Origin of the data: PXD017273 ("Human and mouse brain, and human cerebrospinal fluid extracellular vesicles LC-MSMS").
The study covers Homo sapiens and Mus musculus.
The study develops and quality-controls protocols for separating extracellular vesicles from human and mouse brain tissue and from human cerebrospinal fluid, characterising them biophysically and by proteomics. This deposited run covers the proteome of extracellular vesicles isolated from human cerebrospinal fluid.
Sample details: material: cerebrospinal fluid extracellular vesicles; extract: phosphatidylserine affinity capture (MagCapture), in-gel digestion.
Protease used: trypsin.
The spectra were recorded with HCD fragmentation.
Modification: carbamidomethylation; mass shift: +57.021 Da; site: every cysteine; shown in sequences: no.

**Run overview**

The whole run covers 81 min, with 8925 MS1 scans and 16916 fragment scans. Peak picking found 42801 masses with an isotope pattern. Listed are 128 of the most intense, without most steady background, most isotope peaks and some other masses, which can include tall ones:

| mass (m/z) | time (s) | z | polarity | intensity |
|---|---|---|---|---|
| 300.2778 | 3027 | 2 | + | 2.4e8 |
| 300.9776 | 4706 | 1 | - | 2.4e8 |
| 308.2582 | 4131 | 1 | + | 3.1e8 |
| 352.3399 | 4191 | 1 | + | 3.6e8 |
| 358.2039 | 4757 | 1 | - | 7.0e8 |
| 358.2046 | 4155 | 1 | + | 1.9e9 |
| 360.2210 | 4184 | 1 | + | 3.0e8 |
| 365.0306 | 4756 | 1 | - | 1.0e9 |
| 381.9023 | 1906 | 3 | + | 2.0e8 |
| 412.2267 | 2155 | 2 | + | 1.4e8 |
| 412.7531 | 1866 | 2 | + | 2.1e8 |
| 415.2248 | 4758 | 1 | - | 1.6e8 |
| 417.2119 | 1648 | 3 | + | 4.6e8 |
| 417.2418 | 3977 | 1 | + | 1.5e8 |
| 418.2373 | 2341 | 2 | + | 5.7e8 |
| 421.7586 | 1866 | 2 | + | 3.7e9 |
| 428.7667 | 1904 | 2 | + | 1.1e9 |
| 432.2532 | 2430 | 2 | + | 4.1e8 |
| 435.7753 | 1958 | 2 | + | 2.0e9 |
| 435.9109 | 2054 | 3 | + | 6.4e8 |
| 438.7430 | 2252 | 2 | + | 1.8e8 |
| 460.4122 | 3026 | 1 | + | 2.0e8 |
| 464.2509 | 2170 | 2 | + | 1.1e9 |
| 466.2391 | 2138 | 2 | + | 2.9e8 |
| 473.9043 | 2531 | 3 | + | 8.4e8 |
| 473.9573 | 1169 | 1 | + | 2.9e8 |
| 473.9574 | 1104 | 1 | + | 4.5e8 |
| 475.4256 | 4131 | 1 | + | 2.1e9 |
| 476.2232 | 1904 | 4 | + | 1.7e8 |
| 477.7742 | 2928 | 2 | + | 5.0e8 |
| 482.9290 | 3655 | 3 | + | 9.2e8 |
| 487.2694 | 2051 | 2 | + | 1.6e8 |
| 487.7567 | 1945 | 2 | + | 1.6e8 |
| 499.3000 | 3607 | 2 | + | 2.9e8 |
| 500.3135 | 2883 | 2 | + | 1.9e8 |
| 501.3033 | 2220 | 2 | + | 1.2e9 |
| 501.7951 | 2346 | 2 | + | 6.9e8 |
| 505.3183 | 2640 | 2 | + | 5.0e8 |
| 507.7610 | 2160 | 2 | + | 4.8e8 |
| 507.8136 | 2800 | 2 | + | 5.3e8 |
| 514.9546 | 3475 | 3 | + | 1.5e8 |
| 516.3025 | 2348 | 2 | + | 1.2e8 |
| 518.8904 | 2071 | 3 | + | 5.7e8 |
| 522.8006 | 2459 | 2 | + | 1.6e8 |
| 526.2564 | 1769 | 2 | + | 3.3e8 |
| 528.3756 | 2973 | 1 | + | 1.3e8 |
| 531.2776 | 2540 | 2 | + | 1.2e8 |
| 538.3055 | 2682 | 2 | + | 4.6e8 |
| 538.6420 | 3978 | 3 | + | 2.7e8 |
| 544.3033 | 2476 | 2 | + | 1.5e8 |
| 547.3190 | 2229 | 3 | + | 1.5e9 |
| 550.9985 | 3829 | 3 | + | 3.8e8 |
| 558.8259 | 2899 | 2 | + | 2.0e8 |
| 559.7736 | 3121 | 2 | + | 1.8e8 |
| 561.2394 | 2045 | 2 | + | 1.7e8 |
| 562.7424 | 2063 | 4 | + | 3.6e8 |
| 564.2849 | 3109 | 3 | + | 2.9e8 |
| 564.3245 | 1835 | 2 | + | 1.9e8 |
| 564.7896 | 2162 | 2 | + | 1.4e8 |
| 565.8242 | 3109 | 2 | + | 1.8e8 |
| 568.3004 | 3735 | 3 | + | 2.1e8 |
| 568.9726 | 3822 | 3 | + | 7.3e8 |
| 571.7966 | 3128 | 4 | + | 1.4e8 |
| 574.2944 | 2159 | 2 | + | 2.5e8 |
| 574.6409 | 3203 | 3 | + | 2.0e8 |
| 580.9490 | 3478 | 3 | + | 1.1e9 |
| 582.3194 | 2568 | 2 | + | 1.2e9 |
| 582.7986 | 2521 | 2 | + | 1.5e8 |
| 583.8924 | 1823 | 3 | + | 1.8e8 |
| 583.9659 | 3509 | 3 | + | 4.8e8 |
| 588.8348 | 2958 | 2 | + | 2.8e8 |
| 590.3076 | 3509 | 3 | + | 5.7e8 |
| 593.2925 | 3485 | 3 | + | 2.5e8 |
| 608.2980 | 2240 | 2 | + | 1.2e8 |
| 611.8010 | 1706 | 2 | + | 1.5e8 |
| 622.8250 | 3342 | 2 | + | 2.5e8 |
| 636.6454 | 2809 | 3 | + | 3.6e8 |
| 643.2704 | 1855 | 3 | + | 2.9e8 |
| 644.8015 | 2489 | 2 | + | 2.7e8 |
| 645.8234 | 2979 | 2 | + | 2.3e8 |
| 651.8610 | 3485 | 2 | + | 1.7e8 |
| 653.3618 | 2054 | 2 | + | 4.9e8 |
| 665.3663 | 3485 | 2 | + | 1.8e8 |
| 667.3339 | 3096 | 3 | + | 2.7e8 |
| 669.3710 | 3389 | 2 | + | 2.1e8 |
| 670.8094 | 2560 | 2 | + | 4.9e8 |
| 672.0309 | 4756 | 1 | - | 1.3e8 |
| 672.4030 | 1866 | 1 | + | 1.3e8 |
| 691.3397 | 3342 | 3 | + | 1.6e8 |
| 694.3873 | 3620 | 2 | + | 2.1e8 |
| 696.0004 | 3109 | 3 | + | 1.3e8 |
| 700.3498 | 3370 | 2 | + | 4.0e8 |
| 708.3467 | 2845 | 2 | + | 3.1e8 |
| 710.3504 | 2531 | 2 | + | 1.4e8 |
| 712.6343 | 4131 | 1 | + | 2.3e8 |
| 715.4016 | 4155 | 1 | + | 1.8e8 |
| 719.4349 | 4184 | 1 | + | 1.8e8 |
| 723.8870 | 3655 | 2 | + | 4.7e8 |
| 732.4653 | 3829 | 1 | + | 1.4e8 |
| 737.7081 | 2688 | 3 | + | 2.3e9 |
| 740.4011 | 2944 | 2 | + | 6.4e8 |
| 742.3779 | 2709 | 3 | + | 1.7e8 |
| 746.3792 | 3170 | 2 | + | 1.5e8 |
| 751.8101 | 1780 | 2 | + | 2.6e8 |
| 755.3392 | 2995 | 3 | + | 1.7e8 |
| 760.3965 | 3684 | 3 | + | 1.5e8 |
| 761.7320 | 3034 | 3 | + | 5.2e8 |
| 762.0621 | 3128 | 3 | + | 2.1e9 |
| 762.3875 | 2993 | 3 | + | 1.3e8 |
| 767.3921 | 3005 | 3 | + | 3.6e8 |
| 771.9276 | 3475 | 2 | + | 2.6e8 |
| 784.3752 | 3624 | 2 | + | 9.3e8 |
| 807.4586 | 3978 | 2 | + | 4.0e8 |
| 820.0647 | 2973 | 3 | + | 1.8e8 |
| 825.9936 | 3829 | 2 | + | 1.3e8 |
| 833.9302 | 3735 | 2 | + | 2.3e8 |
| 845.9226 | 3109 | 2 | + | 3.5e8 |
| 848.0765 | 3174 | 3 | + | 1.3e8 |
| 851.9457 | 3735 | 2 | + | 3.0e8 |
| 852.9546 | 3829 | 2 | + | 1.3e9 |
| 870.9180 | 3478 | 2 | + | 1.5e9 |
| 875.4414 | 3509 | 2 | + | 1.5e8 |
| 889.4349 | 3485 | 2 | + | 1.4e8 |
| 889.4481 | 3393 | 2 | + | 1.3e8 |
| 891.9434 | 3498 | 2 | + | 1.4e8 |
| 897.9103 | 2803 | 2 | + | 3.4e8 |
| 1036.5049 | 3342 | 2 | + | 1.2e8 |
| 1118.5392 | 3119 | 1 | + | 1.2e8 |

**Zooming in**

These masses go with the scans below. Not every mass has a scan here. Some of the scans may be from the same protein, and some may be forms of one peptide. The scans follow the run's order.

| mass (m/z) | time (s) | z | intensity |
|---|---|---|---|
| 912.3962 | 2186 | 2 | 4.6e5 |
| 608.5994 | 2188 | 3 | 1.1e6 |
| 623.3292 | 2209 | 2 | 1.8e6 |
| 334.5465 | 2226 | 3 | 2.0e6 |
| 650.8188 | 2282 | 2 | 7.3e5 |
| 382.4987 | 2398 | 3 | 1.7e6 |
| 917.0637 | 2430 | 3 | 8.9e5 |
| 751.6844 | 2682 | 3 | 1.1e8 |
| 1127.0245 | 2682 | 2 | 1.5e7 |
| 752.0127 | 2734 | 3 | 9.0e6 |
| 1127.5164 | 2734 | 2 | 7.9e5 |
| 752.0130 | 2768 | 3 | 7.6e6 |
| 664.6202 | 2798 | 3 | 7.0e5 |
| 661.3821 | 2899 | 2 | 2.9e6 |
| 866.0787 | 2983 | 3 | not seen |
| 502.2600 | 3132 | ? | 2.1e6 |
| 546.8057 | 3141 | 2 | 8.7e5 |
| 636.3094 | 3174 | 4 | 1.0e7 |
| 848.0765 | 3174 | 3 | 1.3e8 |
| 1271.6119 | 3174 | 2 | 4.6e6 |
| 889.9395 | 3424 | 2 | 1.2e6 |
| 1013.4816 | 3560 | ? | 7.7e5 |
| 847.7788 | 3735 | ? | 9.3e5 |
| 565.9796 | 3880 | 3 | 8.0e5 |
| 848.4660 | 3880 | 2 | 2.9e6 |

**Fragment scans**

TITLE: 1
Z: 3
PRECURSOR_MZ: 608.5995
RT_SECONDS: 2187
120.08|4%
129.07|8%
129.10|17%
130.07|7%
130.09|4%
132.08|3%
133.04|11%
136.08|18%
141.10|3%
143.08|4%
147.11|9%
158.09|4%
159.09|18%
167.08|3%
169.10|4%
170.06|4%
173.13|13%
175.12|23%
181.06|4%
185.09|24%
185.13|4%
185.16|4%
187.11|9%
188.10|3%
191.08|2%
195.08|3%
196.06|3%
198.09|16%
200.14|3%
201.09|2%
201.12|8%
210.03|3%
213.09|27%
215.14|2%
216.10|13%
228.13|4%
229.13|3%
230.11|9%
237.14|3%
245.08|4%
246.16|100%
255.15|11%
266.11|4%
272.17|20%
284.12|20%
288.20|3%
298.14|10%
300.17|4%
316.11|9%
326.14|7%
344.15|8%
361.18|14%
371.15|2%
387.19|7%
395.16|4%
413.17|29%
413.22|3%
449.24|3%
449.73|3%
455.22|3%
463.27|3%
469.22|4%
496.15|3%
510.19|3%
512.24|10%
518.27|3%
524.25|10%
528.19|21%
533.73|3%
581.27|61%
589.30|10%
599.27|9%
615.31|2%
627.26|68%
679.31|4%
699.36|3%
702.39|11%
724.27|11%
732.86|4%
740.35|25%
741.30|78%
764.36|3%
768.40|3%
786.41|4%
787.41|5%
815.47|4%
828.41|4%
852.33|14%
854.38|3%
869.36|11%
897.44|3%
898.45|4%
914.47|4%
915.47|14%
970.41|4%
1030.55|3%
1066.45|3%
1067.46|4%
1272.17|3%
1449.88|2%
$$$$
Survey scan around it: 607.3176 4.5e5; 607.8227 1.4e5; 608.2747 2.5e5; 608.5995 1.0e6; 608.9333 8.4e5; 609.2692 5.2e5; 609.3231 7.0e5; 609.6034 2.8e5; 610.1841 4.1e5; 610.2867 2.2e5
Best candidate: DPAEDVINTQCGYDAR
Conf.: 0.99
Protein: Tetraspanin-5 (TSPAN5, P62079)
Peak annotations: 175.12 y1 | 246.16 y2 | 361.18 y3 | 524.25 y4 | 581.27 y5 | 741.30 y6 | 371.15 y6^2+ | 869.36 y7 | 970.41 y8 | 599.27 y10^2+ | 213.09 b2 | 284.12 b3 | 413.17 b4 | 528.19 b5 | 627.26 b6 | 740.35 b7 | 158.09 y1-NH3 | 229.13 y2-NH3 | 724.27 y6-NH3 | 852.33 y7-NH3 | 195.08 b2-H2O | 266.11 b3-H2O | 395.16 b4-H2O | 510.19 b5-H2O | 185.09 a2 | 141.10 internal PA-CO | 169.10 internal PA | 188.10 internal NT-CO | 198.09 internal NT-H2O | 201.09 internal AE | 216.10 internal NT | 228.13 internal IN | 230.11 internal TQ | 245.08 internal ED | 298.14 internal PAE | 316.11 internal AED | 496.15 internal CGYD | 512.24 internal PAEDV | 133.04 C(cam) immonium | 136.08 Y immonium

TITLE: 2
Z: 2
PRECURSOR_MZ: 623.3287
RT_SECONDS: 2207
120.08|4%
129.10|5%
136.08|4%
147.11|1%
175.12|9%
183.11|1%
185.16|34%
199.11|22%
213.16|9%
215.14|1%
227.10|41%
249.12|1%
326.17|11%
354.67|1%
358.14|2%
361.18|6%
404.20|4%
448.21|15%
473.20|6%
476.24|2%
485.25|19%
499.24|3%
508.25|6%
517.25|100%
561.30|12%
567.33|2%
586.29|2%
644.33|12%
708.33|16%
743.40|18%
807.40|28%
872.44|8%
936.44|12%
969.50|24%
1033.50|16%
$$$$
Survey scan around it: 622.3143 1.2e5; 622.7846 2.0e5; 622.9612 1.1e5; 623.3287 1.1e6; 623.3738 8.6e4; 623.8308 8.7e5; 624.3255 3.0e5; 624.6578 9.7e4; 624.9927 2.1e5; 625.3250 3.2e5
Best candidate: LVPEVM(ox)LSGER
Conf.: 0.99
Protein: Integrin alpha-7 (ITGA7, Q13683)
Peak annotations: 175.12 y1 | 361.18 y3 | 448.21 y4 | 561.30 y5 | 708.33 y6 | 354.67 y6^2+ | 807.40 y7 | 404.20 y7^2+ | 936.44 y8 | 1033.50 y9 | 517.25 y9^2+ | 213.16 b2 | 644.33 y6-CH4SO | 743.40 y7-CH4SO | 872.44 y8-CH4SO | 969.50 y9-CH4SO | 485.25 y9-CH4SO^2+ | 508.25 y9-H2O^2+ | 185.16 a2 | 199.11 internal PE-CO | 227.10 internal PE | 326.17 internal VPE | 473.20 internal PEVM(ox) | 586.29 internal PEVM(ox)L

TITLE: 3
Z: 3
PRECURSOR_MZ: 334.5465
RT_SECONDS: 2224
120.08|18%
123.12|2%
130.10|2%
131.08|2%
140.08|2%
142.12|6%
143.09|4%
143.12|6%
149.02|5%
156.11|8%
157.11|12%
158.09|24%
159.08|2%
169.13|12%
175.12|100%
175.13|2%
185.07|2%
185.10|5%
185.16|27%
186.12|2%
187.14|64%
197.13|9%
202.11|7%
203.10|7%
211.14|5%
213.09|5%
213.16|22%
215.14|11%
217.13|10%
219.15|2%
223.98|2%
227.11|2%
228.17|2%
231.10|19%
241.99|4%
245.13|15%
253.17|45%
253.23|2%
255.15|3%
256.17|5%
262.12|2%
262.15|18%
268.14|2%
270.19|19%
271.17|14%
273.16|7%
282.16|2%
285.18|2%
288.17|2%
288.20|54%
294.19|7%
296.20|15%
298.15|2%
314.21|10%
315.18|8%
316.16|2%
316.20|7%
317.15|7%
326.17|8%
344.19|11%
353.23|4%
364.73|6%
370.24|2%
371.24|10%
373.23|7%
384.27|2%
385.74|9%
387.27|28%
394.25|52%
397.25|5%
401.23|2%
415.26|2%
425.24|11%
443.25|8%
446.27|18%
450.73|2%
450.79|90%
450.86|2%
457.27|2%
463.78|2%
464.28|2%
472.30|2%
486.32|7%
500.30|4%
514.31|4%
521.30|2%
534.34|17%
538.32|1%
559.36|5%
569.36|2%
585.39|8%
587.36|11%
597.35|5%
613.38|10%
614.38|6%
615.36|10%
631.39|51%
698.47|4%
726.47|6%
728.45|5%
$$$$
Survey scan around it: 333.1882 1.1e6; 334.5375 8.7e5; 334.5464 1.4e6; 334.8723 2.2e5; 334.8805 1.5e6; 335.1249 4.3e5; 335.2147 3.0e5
Best candidate: TLRPFVLR
Conf.: 0.99
Protein: Phospholipid scramblase 4 (PLSCR4, Q9NRQ2)
Peak annotations: 175.12 y1 | 288.20 y2 | 387.27 y3 | 534.34 y4 | 631.39 y5 | 316.20 y5^2+ | 394.25 y6^2+ | 450.79 y7^2+ | 215.14 b2 | 371.24 b3 | 186.12 b3^2+ | 615.36 b5 | 157.11 y1-H2O | 158.09 y1-NH3 | 270.19 y2-H2O | 271.17 y2-NH3 | 370.24 y3-NH3 | 385.74 y6-NH3^2+ | 197.13 b2-H2O | 353.23 b3-H2O | 597.35 b5-H2O | 187.14 a2 | 587.36 a5 | 217.13 internal PF-CO | 245.13 internal PF | 401.23 internal RPF | 514.31 internal LRPF | 120.08 F immonium
Probably mixed in: VLTEIIASR (3+, m/z 334.54): 213.16 b2 | 262.15 y2 | 314.21 b3 | 443.25 b4 | 446.27 y4 | 559.36 y5

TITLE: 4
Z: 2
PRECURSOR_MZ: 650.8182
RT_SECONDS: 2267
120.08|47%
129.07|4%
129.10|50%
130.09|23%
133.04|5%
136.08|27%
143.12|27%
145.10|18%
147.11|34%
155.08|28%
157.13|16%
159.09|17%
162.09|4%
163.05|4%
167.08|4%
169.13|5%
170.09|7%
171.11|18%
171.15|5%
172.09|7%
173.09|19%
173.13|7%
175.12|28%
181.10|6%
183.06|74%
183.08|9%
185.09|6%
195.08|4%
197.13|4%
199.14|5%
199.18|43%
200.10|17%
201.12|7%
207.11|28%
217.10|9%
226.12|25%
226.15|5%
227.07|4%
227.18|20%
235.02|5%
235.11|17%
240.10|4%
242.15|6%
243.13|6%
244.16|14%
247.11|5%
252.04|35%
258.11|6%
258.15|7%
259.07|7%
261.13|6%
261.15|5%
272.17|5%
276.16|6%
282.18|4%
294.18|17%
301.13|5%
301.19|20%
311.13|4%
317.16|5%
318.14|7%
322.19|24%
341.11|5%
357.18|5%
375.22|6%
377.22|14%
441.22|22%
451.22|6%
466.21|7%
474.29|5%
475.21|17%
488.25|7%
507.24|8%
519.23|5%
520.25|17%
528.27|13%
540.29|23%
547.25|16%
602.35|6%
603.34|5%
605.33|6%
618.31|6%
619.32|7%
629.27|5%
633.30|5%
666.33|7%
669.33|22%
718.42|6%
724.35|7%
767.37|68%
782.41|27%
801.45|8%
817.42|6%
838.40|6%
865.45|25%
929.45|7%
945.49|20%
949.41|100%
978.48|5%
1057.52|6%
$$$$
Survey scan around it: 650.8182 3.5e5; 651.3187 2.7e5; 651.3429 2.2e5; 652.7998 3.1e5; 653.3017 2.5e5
Best candidate: ATAQM(ox)LEVM(ox)FK
Conf.: 0.99
Protein: Lipopolysaccharide-binding protein (LBP, P18428)
Peak annotations: 147.11 y1 | 294.18 y2 | 441.22 y3 | 540.29 y4 | 669.33 y5 | 782.41 y6 | 929.45 y7 | 1057.52 y8 | 173.09 b2 | 519.23 b5 | 129.10 y1-H2O | 130.09 y1-NH3 | 377.22 y3-CH4SO | 605.33 y5-CH4SO | 865.45 y7-CH4SO | 520.25 y8-H2O^2+ | 155.08 b2-H2O | 226.12 b3-H2O | 145.10 a2 | 120.08 F immonium

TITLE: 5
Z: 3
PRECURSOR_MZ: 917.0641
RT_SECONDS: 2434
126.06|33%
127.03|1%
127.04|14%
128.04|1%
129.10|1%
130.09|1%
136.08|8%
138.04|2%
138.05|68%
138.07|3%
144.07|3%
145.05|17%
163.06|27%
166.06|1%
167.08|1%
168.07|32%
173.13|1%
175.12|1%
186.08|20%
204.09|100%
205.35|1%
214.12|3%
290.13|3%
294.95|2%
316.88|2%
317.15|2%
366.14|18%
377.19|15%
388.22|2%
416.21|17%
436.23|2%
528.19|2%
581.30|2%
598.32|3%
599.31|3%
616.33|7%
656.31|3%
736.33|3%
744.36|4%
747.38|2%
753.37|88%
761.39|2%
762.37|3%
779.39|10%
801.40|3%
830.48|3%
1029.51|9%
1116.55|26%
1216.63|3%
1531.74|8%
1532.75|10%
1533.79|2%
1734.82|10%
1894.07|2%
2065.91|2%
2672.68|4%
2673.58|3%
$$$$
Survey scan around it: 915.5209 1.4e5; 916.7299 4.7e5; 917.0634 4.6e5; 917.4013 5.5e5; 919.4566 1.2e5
Best candidate: TTN(HexNAc2Hex5)VSLYPGYNFR with an M+1 precursor
Conf.: 0.90
Protein: P2X purinoceptor 7 (P2RX7, Q99572)
Peak annotations: 175.12 y1 | 436.23 y3 | 656.31 y5 | 753.37 y6 | 377.19 y6^2+ | 1029.51 y8 | 1116.55 y9 | 317.15 b3 | 416.21 b4 | 616.33 b6 | 779.39 b7 | 736.33 y6-NH3 | 598.32 b6-H2O | 599.31 b6-NH3 | 761.39 b7-H2O | 762.37 b7-NH3 | 388.22 a4 | 138.05 HexNAc fragment oxonium | 144.07 HexNAc fragment oxonium | 168.07 HexNAc-2H2O oxonium | 186.08 HexNAc-H2O oxonium | 204.09 HexNAc oxonium | 366.14 HexHexNAc oxonium | 528.19 Hex2HexNAc oxonium | 1531.74 Y0 | 1734.82 Y1 | 214.12 internal NV | 136.08 Y immonium | 1532.75 Y0 iso1

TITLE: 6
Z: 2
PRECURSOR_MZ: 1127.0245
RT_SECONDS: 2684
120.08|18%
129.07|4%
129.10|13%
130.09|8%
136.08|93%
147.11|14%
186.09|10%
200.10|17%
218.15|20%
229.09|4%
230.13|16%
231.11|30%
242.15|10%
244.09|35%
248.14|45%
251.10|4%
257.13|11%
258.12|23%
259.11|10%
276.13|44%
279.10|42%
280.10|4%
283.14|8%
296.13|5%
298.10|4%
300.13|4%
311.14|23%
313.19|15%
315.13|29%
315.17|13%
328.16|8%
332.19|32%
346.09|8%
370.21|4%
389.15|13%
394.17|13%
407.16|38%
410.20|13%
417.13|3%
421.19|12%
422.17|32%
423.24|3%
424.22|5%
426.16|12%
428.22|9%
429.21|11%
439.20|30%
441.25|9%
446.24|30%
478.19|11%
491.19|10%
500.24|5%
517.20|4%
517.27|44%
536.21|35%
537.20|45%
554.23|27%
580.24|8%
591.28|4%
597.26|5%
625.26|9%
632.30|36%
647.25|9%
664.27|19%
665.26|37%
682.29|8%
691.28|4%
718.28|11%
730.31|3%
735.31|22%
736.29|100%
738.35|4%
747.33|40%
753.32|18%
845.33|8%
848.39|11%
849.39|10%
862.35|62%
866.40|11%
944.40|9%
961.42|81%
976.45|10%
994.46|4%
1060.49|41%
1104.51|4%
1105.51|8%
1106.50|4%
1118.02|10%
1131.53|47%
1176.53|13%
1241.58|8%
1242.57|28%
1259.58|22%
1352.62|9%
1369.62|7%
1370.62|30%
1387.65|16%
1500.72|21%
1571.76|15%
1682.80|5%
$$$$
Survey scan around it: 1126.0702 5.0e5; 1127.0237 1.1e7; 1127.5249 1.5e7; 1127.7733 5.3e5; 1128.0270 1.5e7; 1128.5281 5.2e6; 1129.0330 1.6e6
Best candidate: QFYDQALQQAVVDDDANNAK
Conf.: 0.99
Protein: CD81 antigen (CD81, P60033)
Peak annotations: 147.11 y1 | 218.15 y2 | 332.19 y3 | 446.24 y4 | 517.27 y5 | 632.30 y6 | 747.33 y7 | 862.35 y8 | 961.42 y9 | 1060.49 y10 | 1131.53 y11 | 1259.58 y12 | 1387.65 y13 | 1500.72 y14 | 1571.76 y15 | 276.13 b2 | 439.20 b3 | 554.23 b4 | 682.29 b5 | 753.32 b6 | 866.40 b7 | 994.46 b8 | 129.10 y1-H2O | 130.09 y1-NH3 | 315.17 y3-NH3 | 429.21 y4-NH3 | 500.24 y5-NH3 | 730.31 y7-NH3 | 845.33 y8-NH3 | 944.40 y9-NH3 | 1241.58 y12-H2O | 1242.57 y12-NH3 | 1369.62 y13-H2O | 1370.62 y13-NH3 | 1682.80 y16-NH3 | 258.12 b2-H2O | 259.11 b2-NH3 | 421.19 b3-H2O | 422.17 b3-NH3 | 536.21 b4-H2O | 537.20 b4-NH3 | 664.27 b5-H2O | 665.26 b5-NH3 | 735.31 b6-H2O | 736.29 b6-NH3 | 848.39 b7-H2O | 976.45 b8-H2O | 1104.51 b9-H2O | 1176.53 b10-NH3 | 248.14 a2 | 1118.02 p-H2O^2+ | 200.10 internal QA | 229.09 internal NN | 242.15 internal LQ | 244.09 internal DQ | 251.10 internal YD-CO | 257.13 internal QQ | 279.10 internal YD | 300.13 internal ANN | 313.19 internal QAL | 315.13 internal DQA | 328.16 internal QQA | 346.09 internal DDD | 370.21 internal LQQ | 407.16 internal YDQ | 417.13 internal DDDA | 426.16 internal FYD | 428.22 internal DQAL | 441.25 internal QALQ | 478.19 internal YDQA | 120.08 F immonium | 136.08 Y immonium

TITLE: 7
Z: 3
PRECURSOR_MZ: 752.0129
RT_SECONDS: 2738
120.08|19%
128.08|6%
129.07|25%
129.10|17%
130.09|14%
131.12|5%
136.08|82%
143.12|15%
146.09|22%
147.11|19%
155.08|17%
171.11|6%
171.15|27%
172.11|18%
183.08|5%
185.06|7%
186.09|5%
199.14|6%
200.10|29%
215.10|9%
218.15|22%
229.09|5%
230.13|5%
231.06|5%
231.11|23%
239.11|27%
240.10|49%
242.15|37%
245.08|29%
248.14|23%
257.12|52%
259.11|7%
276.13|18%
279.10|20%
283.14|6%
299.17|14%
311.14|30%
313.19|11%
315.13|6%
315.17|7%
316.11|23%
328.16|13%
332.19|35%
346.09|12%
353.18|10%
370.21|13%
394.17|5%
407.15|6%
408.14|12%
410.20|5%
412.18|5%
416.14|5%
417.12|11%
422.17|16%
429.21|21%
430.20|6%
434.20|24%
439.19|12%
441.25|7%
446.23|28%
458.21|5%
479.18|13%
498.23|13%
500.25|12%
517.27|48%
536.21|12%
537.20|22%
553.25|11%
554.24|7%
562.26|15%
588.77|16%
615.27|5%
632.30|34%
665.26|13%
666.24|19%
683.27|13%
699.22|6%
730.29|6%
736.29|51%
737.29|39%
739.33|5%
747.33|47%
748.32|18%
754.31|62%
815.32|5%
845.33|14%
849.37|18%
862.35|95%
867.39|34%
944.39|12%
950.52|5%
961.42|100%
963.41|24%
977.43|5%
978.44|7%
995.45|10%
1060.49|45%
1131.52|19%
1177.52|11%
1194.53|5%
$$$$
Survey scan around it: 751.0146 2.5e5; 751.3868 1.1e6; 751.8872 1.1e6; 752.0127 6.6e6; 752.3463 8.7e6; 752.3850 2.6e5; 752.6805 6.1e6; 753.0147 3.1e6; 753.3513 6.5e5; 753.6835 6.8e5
Relative to scan 6, the neutral mass is about 0.98 Da heavier. Shared peaks include that scan's y4, y5, y6, y7, y8, y9, y10 and y11. Moved by the same mass: scan 6's b5 to 683.27, b6 to 754.31, b7 to 867.39, b8 to 995.45.
Best candidate: QFYDQ(deam)ALQQAVVDDDANNAK
Conf.: 0.99
Protein: CD81 antigen (CD81, P60033)
Peak annotations: 147.11 y1 | 218.15 y2 | 332.19 y3 | 446.23 y4 | 517.27 y5 | 632.30 y6 | 747.33 y7 | 862.35 y8 | 961.42 y9 | 1060.49 y10 | 1131.52 y11 | 276.13 b2 | 439.19 b3 | 683.27 b5 | 754.31 b6 | 867.39 b7 | 995.45 b8 | 1194.53 b10 | 129.10 y1-H2O | 130.09 y1-NH3 | 315.17 y3-NH3 | 429.21 y4-NH3 | 500.25 y5-NH3 | 615.27 y6-NH3 | 730.29 y7-NH3 | 845.33 y8-NH3 | 944.39 y9-NH3 | 259.11 b2-NH3 | 422.17 b3-NH3 | 536.21 b4-H2O | 537.20 b4-NH3 | 665.26 b5-H2O | 666.24 b5-NH3 | 736.29 b6-H2O | 849.37 b7-H2O | 977.43 b8-H2O | 1177.52 b10-NH3 | 248.14 a2 | 143.12 internal AV-CO | 171.11 internal AV | 171.15 internal VV-CO | 172.11 internal QA-CO | 186.09 internal AN | 199.14 internal VV | 200.10 internal QA | 215.10 internal VD | 229.09 internal NN | 231.06 internal DD | 242.15 internal LQ | 245.08 internal DQ(deam) | 257.12 internal QQ | 279.10 internal YD | 299.17 internal QAV | 313.19 internal ALQ | 316.11 internal DQ(deam)A | 328.16 internal QQA | 346.09 internal DDD | 370.21 internal LQQ | 408.14 internal YDQ(deam) | 416.14 internal DDAN | 417.12 internal DDDA | 441.25 internal ALQQ | 479.18 internal YDQ(deam)A | 120.08 F immonium | 136.08 Y immonium | 978.44 b8-H2O iso1

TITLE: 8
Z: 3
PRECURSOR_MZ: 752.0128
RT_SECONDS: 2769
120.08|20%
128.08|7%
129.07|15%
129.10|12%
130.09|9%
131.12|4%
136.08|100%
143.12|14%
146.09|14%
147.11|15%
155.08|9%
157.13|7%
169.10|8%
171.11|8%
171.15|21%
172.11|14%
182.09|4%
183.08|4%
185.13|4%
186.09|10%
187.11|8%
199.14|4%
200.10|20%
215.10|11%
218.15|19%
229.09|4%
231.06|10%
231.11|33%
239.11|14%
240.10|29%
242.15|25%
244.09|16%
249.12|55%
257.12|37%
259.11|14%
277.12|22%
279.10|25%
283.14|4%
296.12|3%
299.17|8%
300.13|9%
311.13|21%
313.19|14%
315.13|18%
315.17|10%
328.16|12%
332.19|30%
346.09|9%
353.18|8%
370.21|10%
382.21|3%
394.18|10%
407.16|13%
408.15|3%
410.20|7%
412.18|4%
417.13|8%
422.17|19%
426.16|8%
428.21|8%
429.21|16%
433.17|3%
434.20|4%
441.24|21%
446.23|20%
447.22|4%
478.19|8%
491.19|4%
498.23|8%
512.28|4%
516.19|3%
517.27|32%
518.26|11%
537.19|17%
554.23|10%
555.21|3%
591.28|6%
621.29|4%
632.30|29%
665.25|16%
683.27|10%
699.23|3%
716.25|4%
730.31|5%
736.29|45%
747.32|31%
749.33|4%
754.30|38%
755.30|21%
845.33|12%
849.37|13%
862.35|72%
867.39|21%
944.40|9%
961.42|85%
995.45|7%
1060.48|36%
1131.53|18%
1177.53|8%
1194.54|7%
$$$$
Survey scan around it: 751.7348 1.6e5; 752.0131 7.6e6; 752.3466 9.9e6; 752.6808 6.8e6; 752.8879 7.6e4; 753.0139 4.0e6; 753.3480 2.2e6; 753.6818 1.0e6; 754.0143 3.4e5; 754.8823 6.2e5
Same precursor as scan 7. A modification may sit on another residue here, which would move the fragments between the two sites. The peaks in common include that scan's y4, y5, y6, y7, y8, y9, y10 and y11.
Best candidate: Q(deam)FYDQALQQAVVDDDANNAK
Conf.: 0.99
Protein: CD81 antigen (CD81, P60033)
Peak annotations: 147.11 y1 | 218.15 y2 | 332.19 y3 | 446.23 y4 | 517.27 y5 | 632.30 y6 | 747.32 y7 | 862.35 y8 | 961.42 y9 | 1060.48 y10 | 1131.53 y11 | 277.12 b2 | 555.21 b4 | 683.27 b5 | 754.30 b6 | 867.39 b7 | 995.45 b8 | 1194.54 b10 | 129.10 y1-H2O | 130.09 y1-NH3 | 315.17 y3-NH3 | 429.21 y4-NH3 | 730.31 y7-NH3 | 845.33 y8-NH3 | 944.40 y9-NH3 | 621.29 y12-H2O^2+ | 259.11 b2-H2O | 422.17 b3-H2O | 537.19 b4-H2O | 665.25 b5-H2O | 736.29 b6-H2O | 849.37 b7-H2O | 1177.53 b10-NH3 | 249.12 a2 | 412.18 a3 | 143.12 internal AV-CO | 157.13 internal AL-CO | 171.11 internal AV | 171.15 internal VV-CO | 172.11 internal QA-CO | 185.13 internal AL | 187.11 internal VD-CO | 199.14 internal VV | 200.10 internal QA | 215.10 internal VD | 229.09 internal NN | 231.06 internal DD | 242.15 internal LQ | 244.09 internal DQ | 257.12 internal QQ | 279.10 internal YD | 299.17 internal QAV | 300.13 internal ANN | 313.19 internal QAL | 315.13 internal DQA | 328.16 internal QQA | 346.09 internal DDD | 370.21 internal LQQ | 407.16 internal YDQ | 417.13 internal DDDA | 426.16 internal FYD | 428.21 internal DQAL | 441.24 internal QALQ | 478.19 internal YDQA | 120.08 F immonium | 136.08 Y immonium

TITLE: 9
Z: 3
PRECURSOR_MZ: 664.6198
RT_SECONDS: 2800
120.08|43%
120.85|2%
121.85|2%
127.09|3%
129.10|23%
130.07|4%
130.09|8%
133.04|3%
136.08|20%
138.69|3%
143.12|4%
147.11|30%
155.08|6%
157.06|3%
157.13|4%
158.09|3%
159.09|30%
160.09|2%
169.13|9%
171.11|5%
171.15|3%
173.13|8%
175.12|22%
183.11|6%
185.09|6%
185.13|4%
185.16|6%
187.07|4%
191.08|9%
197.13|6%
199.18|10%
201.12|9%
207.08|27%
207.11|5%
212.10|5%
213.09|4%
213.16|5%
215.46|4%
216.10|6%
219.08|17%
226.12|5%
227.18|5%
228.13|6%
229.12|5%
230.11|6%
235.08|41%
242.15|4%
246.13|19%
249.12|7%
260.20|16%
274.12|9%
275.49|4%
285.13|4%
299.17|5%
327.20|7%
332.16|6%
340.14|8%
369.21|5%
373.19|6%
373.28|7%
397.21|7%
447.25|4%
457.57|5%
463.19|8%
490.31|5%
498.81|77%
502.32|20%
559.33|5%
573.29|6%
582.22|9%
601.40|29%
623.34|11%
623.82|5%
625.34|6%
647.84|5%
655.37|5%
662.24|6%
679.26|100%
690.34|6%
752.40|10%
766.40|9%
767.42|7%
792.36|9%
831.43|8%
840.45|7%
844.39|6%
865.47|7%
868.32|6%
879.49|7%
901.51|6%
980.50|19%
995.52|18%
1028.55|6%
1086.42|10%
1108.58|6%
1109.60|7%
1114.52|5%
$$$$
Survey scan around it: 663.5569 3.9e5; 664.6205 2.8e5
Best candidate: FGSQDM(ox)ADFAILPSCCR with an M+1 precursor
Conf.: 0.75
Alternatives: none of these 0.25
Protein: P2X purinoceptor 7 (P2RX7, Q99572), if the peptide is right
Peak annotations: 175.12 y1 | 582.22 y4 | 679.26 y5 | 340.14 y5^2+ | 792.36 y6 | 868.32 b8 | 1086.42 b10 | 158.09 y1-NH3 | 662.24 y5-NH3 | 274.12 b3-H2O | 120.08 F immonium | 133.04 C(cam) immonium

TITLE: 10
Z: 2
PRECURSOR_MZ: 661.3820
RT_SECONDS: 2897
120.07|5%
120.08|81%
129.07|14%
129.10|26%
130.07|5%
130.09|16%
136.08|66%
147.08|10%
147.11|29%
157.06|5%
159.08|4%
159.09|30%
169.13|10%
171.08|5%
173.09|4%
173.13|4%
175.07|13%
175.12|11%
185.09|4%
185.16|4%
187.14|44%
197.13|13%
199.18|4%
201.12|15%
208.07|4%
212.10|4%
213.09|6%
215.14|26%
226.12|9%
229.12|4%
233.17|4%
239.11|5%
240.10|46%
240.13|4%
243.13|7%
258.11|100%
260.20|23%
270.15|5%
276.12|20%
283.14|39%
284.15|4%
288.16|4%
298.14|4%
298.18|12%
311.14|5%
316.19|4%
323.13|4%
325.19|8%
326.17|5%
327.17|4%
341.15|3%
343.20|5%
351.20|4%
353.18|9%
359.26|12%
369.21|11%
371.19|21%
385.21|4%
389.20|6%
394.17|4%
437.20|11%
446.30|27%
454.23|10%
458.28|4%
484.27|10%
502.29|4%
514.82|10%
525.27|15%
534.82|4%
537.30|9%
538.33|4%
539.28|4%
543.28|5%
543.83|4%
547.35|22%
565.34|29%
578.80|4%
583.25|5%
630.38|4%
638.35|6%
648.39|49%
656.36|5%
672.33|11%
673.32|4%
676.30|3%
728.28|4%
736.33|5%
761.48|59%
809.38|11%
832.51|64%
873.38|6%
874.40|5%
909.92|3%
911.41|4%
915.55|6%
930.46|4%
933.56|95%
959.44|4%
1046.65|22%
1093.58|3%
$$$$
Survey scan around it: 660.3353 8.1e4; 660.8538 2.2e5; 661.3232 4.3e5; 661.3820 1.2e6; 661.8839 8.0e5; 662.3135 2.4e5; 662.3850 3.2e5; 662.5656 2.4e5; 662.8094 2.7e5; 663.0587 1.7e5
Best candidate: SSTLTALTTSVLK
Conf.: 0.99
Protein: CD81 antigen (CD81, P60033)
Peak annotations: 147.11 y1 | 260.20 y2 | 359.26 y3 | 446.30 y4 | 547.35 y5 | 648.39 y6 | 761.48 y7 | 832.51 y8 | 933.56 y9 | 1046.65 y10 | 175.07 b2 | 276.12 b3 | 389.20 b4 | 129.10 y1-H2O | 130.09 y1-NH3 | 630.38 y6-H2O | 316.19 y6-NH3^2+ | 915.55 y9-H2O | 458.28 y9-H2O^2+ | 514.82 y10-H2O^2+ | 565.34 y11-H2O^2+ | 157.06 b2-H2O | 258.11 b3-H2O | 371.19 b4-H2O | 543.28 b6-H2O | 656.36 b7-H2O | 147.08 a2 | 173.09 internal TA | 187.14 internal TL-CO | 197.13 internal TL-H2O | 215.14 internal TL | 270.15 internal TSV-H2O | 288.16 internal TSV

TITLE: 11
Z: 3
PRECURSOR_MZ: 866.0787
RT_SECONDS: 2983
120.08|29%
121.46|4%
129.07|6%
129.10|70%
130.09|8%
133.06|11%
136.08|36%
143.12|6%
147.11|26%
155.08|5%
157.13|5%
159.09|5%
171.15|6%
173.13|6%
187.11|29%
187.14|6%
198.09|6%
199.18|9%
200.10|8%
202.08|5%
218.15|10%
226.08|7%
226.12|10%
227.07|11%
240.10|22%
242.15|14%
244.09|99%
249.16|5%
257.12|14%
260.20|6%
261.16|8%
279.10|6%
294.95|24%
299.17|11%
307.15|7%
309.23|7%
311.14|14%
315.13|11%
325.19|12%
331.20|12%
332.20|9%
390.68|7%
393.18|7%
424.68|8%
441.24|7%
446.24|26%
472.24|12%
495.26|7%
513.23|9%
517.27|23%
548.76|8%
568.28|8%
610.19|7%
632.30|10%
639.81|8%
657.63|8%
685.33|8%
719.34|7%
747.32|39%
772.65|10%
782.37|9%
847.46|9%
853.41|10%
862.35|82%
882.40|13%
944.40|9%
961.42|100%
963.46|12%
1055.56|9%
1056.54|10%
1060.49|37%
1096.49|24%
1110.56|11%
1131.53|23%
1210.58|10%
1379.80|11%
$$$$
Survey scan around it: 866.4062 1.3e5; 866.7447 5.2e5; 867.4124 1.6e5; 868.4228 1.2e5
Compared with scan 7, this peptide measures about 342.20 Da heavier. The peaks in common include scan 7's y4, y5, y6, y7, y8, y9, y10 and y11. Moved by the same mass: scan 7's b6 to 1096.49 (b9 here).
Best candidate: DVKQ(deam)FYDQALQQAVVDDDANNAK
Conf.: 0.90
Protein: CD81 antigen (CD81, P60033)
Peak annotations: 147.11 y1 | 218.15 y2 | 332.20 y3 | 446.24 y4 | 517.27 y5 | 632.30 y6 | 747.32 y7 | 862.35 y8 | 961.42 y9 | 1060.49 y10 | 1131.53 y11 | 472.24 b4 | 782.37 b6 | 513.23 b8^2+ | 1096.49 b9 | 548.76 b9^2+ | 129.10 y1-H2O | 130.09 y1-NH3 | 944.40 y9-NH3 | 685.33 y13-H2O^2+ | 325.19 b3-H2O | 187.11 a2 | 200.10 internal QA | 242.15 internal LQ | 244.09 internal DQ | 257.12 internal QQ | 279.10 internal YD | 299.17 internal QAV | 311.14 internal FY | 315.13 internal DQA | 568.28 internal KQ(deam)FY | 120.08 F immonium | 136.08 Y immonium

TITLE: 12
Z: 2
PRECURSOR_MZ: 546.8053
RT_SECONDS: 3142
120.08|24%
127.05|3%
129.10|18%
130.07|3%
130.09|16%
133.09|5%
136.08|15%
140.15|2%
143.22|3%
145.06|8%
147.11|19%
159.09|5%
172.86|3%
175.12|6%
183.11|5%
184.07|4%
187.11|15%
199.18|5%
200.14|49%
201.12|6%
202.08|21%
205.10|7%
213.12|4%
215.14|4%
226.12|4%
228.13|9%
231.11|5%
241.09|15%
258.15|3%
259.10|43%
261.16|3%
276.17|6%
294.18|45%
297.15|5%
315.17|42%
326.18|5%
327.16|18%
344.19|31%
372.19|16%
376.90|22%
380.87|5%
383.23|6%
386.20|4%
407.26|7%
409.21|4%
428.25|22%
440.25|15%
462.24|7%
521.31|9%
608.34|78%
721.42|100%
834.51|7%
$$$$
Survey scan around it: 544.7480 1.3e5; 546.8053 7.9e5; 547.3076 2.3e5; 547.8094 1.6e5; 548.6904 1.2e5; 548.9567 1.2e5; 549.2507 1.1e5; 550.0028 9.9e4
Best candidate: GSNIISNLFK
Conf.: 0.99
Protein: CD81 antigen (CD81, P60033)
Peak annotations: 147.11 y1 | 294.18 y2 | 407.26 y3 | 521.31 y4 | 608.34 y5 | 721.42 y6 | 834.51 y7 | 145.06 b2 | 259.10 b3 | 372.19 b4 | 129.10 y1-H2O | 130.09 y1-NH3 | 276.17 y2-H2O | 127.05 b2-H2O | 241.09 b3-H2O | 231.11 a3 | 344.19 a4 | 183.11 internal IS-H2O | 184.07 internal SN-H2O | 200.14 internal NI-CO | 201.12 internal IS | 202.08 internal SN | 228.13 internal NI | 261.16 internal LF | 297.15 internal SNI-H2O | 315.17 internal SNI | 428.25 internal SNII | 462.24 internal SNLF | 120.08 F immonium

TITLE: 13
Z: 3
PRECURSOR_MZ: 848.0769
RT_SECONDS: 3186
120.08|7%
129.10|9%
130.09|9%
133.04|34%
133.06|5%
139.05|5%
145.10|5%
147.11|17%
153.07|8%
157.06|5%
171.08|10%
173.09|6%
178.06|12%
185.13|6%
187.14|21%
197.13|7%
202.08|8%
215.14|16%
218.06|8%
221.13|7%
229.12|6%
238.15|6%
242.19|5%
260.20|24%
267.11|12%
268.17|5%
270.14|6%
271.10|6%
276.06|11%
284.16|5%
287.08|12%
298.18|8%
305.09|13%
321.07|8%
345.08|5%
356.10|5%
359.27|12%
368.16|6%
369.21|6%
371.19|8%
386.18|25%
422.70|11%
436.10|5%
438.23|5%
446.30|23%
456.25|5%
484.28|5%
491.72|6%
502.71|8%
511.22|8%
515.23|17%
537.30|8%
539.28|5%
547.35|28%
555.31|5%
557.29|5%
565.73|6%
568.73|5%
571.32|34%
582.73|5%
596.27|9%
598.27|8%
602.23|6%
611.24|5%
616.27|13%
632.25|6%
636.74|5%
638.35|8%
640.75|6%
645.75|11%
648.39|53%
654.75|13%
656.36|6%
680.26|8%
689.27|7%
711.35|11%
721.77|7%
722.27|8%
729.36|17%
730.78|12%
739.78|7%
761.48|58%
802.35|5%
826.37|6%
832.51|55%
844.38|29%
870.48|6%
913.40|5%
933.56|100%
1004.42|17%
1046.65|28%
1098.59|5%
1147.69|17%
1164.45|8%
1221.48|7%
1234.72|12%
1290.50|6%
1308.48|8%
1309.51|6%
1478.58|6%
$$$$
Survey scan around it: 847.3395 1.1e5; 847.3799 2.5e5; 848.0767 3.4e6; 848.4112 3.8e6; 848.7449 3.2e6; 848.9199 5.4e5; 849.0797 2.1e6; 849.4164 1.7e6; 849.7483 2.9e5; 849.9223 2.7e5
Compared with scan 10, the neutral mass is about 1220.46 Da heavier. Recurring here: that scan's y3, y4, y5, y6, y7, y8, y9 and y10.
Best candidate: TFHETLDCCGSSTLTALTTSVLK
Conf.: 0.99
Protein: CD81 antigen (CD81, P60033)
Peak annotations: 147.11 y1 | 260.20 y2 | 359.27 y3 | 446.30 y4 | 547.35 y5 | 648.39 y6 | 761.48 y7 | 832.51 y8 | 933.56 y9 | 1046.65 y10 | 1147.69 y11 | 1234.72 y12 | 386.18 b3 | 515.23 b4 | 616.27 b5 | 729.36 b6 | 844.38 b7 | 422.70 b7^2+ | 1004.42 b8 | 502.71 b8^2+ | 1164.45 b9 | 582.73 b9^2+ | 611.24 b10^2+ | 654.75 b11^2+ | 129.10 y1-H2O | 130.09 y1-NH3 | 242.19 y2-H2O | 215.14 y4-NH3^2+ | 711.35 b6-H2O | 826.37 b7-H2O | 602.23 b10-H2O^2+ | 1290.50 b11-H2O | 645.75 b11-H2O^2+ | 1478.58 b13-H2O | 739.78 b13-H2O^2+ | 221.13 a2 | 145.10 internal TA-CO | 173.09 internal TA | 185.13 internal AL | 218.06 internal CG | 229.12 internal LD | 267.11 internal HE | 276.06 internal DC | 287.08 internal CGS-H2O | 305.09 internal CGS | 321.07 internal CC | 436.10 internal DCC | 120.08 F immonium | 133.04 C(cam) immonium

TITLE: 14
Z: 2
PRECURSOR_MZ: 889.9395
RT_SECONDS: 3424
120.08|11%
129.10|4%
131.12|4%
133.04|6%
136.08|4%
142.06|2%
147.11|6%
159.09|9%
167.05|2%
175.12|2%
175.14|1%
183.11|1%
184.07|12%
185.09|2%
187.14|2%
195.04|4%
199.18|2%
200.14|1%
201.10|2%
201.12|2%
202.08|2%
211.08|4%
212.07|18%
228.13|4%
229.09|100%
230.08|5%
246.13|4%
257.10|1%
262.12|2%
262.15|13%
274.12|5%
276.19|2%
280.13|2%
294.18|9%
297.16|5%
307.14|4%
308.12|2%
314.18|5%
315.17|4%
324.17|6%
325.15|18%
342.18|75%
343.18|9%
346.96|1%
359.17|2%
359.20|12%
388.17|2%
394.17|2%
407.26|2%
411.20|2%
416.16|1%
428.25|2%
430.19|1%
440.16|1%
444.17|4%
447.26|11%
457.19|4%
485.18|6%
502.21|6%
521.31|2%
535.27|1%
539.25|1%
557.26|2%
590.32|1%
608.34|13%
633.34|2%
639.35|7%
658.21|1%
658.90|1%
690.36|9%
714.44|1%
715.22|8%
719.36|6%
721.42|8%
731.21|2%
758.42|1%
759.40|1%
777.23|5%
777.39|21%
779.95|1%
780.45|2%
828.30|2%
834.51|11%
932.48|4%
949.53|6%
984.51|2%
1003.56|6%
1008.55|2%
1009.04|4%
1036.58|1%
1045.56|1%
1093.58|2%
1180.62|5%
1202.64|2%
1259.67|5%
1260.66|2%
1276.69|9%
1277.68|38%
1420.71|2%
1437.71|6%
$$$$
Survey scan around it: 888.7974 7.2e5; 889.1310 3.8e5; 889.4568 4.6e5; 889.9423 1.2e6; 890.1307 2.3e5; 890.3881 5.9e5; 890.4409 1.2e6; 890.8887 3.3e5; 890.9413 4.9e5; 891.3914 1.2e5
Against scan 12, this peptide measures about 686.27 Da heavier. The peaks in common include scan 12's y1, y2, y3, y4, y5, y6 and y7.
Best candidate: NNLCPSGSN(deam)IISNLFK
Conf.: 0.99
Protein: CD81 antigen (CD81, P60033)
Peak annotations: 147.11 y1 | 294.18 y2 | 407.26 y3 | 521.31 y4 | 608.34 y5 | 721.42 y6 | 834.51 y7 | 949.53 y8 | 1036.58 y9 | 1093.58 y10 | 1180.62 y11 | 1277.68 y12 | 639.35 y12^2+ | 1437.71 y13 | 719.36 y13^2+ | 229.09 b2 | 342.18 b3 | 502.21 b4 | 129.10 y1-H2O | 590.32 y5-H2O | 1259.67 y12-H2O | 1260.66 y12-NH3 | 211.08 b2-H2O | 212.07 b2-NH3 | 324.17 b3-H2O | 325.15 b3-NH3 | 485.18 b4-NH3 | 201.10 a2 | 314.18 a3 | 183.11 internal IS-H2O | 184.07 internal SN-H2O | 185.09 internal PS | 200.14 internal NL-CO | 201.12 internal IS | 202.08 internal SN | 228.13 internal NL | 246.13 internal LC-CO | 274.12 internal LC | 297.16 internal ISN-H2O | 315.17 internal ISN | 388.17 internal NLC | 428.25 internal IISN | 444.17 internal PSGSN(deam) | 557.26 internal PSGSN(deam)I | 120.08 F immonium | 133.04 C(cam) immonium

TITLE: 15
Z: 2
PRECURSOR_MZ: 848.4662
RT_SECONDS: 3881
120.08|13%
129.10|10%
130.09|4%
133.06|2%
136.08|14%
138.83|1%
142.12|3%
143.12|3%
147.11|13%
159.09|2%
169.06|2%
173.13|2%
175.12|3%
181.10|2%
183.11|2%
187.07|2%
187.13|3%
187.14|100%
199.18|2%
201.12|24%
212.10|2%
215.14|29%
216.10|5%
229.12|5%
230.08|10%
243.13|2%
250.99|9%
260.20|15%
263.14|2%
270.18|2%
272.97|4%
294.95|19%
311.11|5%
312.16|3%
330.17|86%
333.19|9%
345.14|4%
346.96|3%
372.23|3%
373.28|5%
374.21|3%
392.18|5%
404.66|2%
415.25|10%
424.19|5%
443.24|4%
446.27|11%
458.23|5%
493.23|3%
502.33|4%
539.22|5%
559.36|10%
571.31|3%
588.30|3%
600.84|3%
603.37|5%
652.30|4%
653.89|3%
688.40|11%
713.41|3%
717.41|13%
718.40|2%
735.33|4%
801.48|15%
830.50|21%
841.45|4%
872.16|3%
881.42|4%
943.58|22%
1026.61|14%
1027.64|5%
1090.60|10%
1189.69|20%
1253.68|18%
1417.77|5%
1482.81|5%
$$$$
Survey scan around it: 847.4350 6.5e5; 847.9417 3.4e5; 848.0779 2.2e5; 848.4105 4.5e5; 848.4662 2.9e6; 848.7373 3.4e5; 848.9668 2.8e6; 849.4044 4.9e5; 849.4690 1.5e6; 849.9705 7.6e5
Best candidate: TIDIYM(ox)LLNTEILK
Conf.: 0.99
Protein: Integrin alpha-9 (ITGA9, Q13797)
Peak annotations: 147.11 y1 | 260.20 y2 | 373.28 y3 | 502.33 y4 | 603.37 y5 | 717.41 y6 | 830.50 y7 | 943.58 y8 | 1253.68 y10 | 215.14 b2 | 330.17 b3 | 443.24 b4 | 129.10 y1-H2O | 130.09 y1-NH3 | 1026.61 y9-CH4SO | 1189.69 y10-CH4SO | 312.16 b3-H2O | 588.30 b5-H2O | 735.33 b6-H2O | 187.14 a2 | 415.25 a4 | 201.12 internal ID-CO | 216.10 internal NT | 229.12 internal ID | 311.11 internal YM(ox) | 345.14 internal NTE | 374.21 internal M(ox)LL | 392.18 internal DIY | 424.19 internal IYM(ox) | 458.23 internal LNTE | 539.22 internal DIYM(ox) | 136.08 Y immonium

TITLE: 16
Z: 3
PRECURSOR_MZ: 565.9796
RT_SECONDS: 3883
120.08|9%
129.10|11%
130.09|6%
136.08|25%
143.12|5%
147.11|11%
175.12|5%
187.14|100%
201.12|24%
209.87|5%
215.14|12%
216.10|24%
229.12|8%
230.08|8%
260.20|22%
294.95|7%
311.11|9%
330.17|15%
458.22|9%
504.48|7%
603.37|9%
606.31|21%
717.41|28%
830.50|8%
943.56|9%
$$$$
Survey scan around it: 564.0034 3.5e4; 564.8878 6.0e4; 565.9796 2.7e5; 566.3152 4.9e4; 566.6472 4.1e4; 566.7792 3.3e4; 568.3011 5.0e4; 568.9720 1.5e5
The same neutral mass as scan 15, at another charge and at about the same time. Recurring here: that scan's b2, b3, y1, y2, y5, y6 and y7.
Best candidate: TIDIYM(ox)LLNTEILK
Conf.: 0.98
Protein: Integrin alpha-9 (ITGA9, Q13797)
Peak annotations: 147.11 y1 | 260.20 y2 | 187.14 y3^2+ | 603.37 y5 | 717.41 y6 | 830.50 y7 | 215.14 b2 | 330.17 b3 | 606.31 b5 | 129.10 y1-H2O | 130.09 y1-NH3 | 201.12 internal ID-CO | 216.10 internal NT | 229.12 internal ID | 311.11 internal YM(ox) | 458.22 internal LNTE | 136.08 Y immonium

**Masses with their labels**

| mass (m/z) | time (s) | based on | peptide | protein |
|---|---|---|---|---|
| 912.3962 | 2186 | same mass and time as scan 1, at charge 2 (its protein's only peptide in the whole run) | DPAEDVINTQCGYDAR | TSPAN5 (rests on one peptide) |
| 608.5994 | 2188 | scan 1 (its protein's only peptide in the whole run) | DPAEDVINTQCGYDAR | TSPAN5 (rests on one peptide) |
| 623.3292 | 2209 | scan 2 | LVPEVM(ox)LSGER | ITGA7 |
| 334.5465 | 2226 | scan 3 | TLRPFVLR | PLSCR4 |
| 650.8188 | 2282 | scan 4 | ATAQM(ox)LEVM(ox)FK | LBP |
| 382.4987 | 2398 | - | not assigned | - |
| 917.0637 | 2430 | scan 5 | TTN(HexNAc2Hex5)VSLYPGYNFR with an M+1 precursor | P2RX7 |
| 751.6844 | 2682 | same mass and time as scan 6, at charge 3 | QFYDQALQQAVVDDDANNAK | CD81 |
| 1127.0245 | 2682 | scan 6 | QFYDQALQQAVVDDDANNAK | CD81 |
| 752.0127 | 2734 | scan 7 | QFYDQ(deam)ALQQAVVDDDANNAK | CD81 |
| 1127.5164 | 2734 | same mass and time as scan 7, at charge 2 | QFYDQ(deam)ALQQAVVDDDANNAK | CD81 |
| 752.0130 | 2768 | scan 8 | Q(deam)FYDQALQQAVVDDDANNAK | CD81 |
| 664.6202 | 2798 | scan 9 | FGSQDM(ox)ADFAILPSCCR with an M+1 precursor (uncertain) | P2RX7, if the peptide is right |
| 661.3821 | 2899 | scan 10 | SSTLTALTTSVLK | CD81 |
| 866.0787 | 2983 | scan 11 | DVKQ(deam)FYDQALQQAVVDDDANNAK | CD81 |
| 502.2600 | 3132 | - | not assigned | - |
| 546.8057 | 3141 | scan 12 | GSNIISNLFK | CD81 |
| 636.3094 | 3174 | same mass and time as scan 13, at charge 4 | TFHETLDCCGSSTLTALTTSVLK | CD81 |
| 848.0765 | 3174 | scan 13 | TFHETLDCCGSSTLTALTTSVLK | CD81 |
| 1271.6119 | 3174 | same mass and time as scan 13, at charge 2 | TFHETLDCCGSSTLTALTTSVLK | CD81 |
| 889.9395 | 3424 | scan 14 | NNLCPSGSN(deam)IISNLFK | CD81 |
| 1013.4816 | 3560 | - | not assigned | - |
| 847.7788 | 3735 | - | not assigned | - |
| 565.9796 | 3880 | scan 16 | TIDIYM(ox)LLNTEILK | ITGA9 |
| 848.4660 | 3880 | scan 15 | TIDIYM(ox)LLNTEILK | ITGA9 |

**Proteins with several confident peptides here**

- Scans 6, 7, 8, 10, 11, 12, 13 and 14: 6 peptides of CD81 antigen (CD81, P60033). These scans cover residues 122-144 and 149-187 of its 236 residues.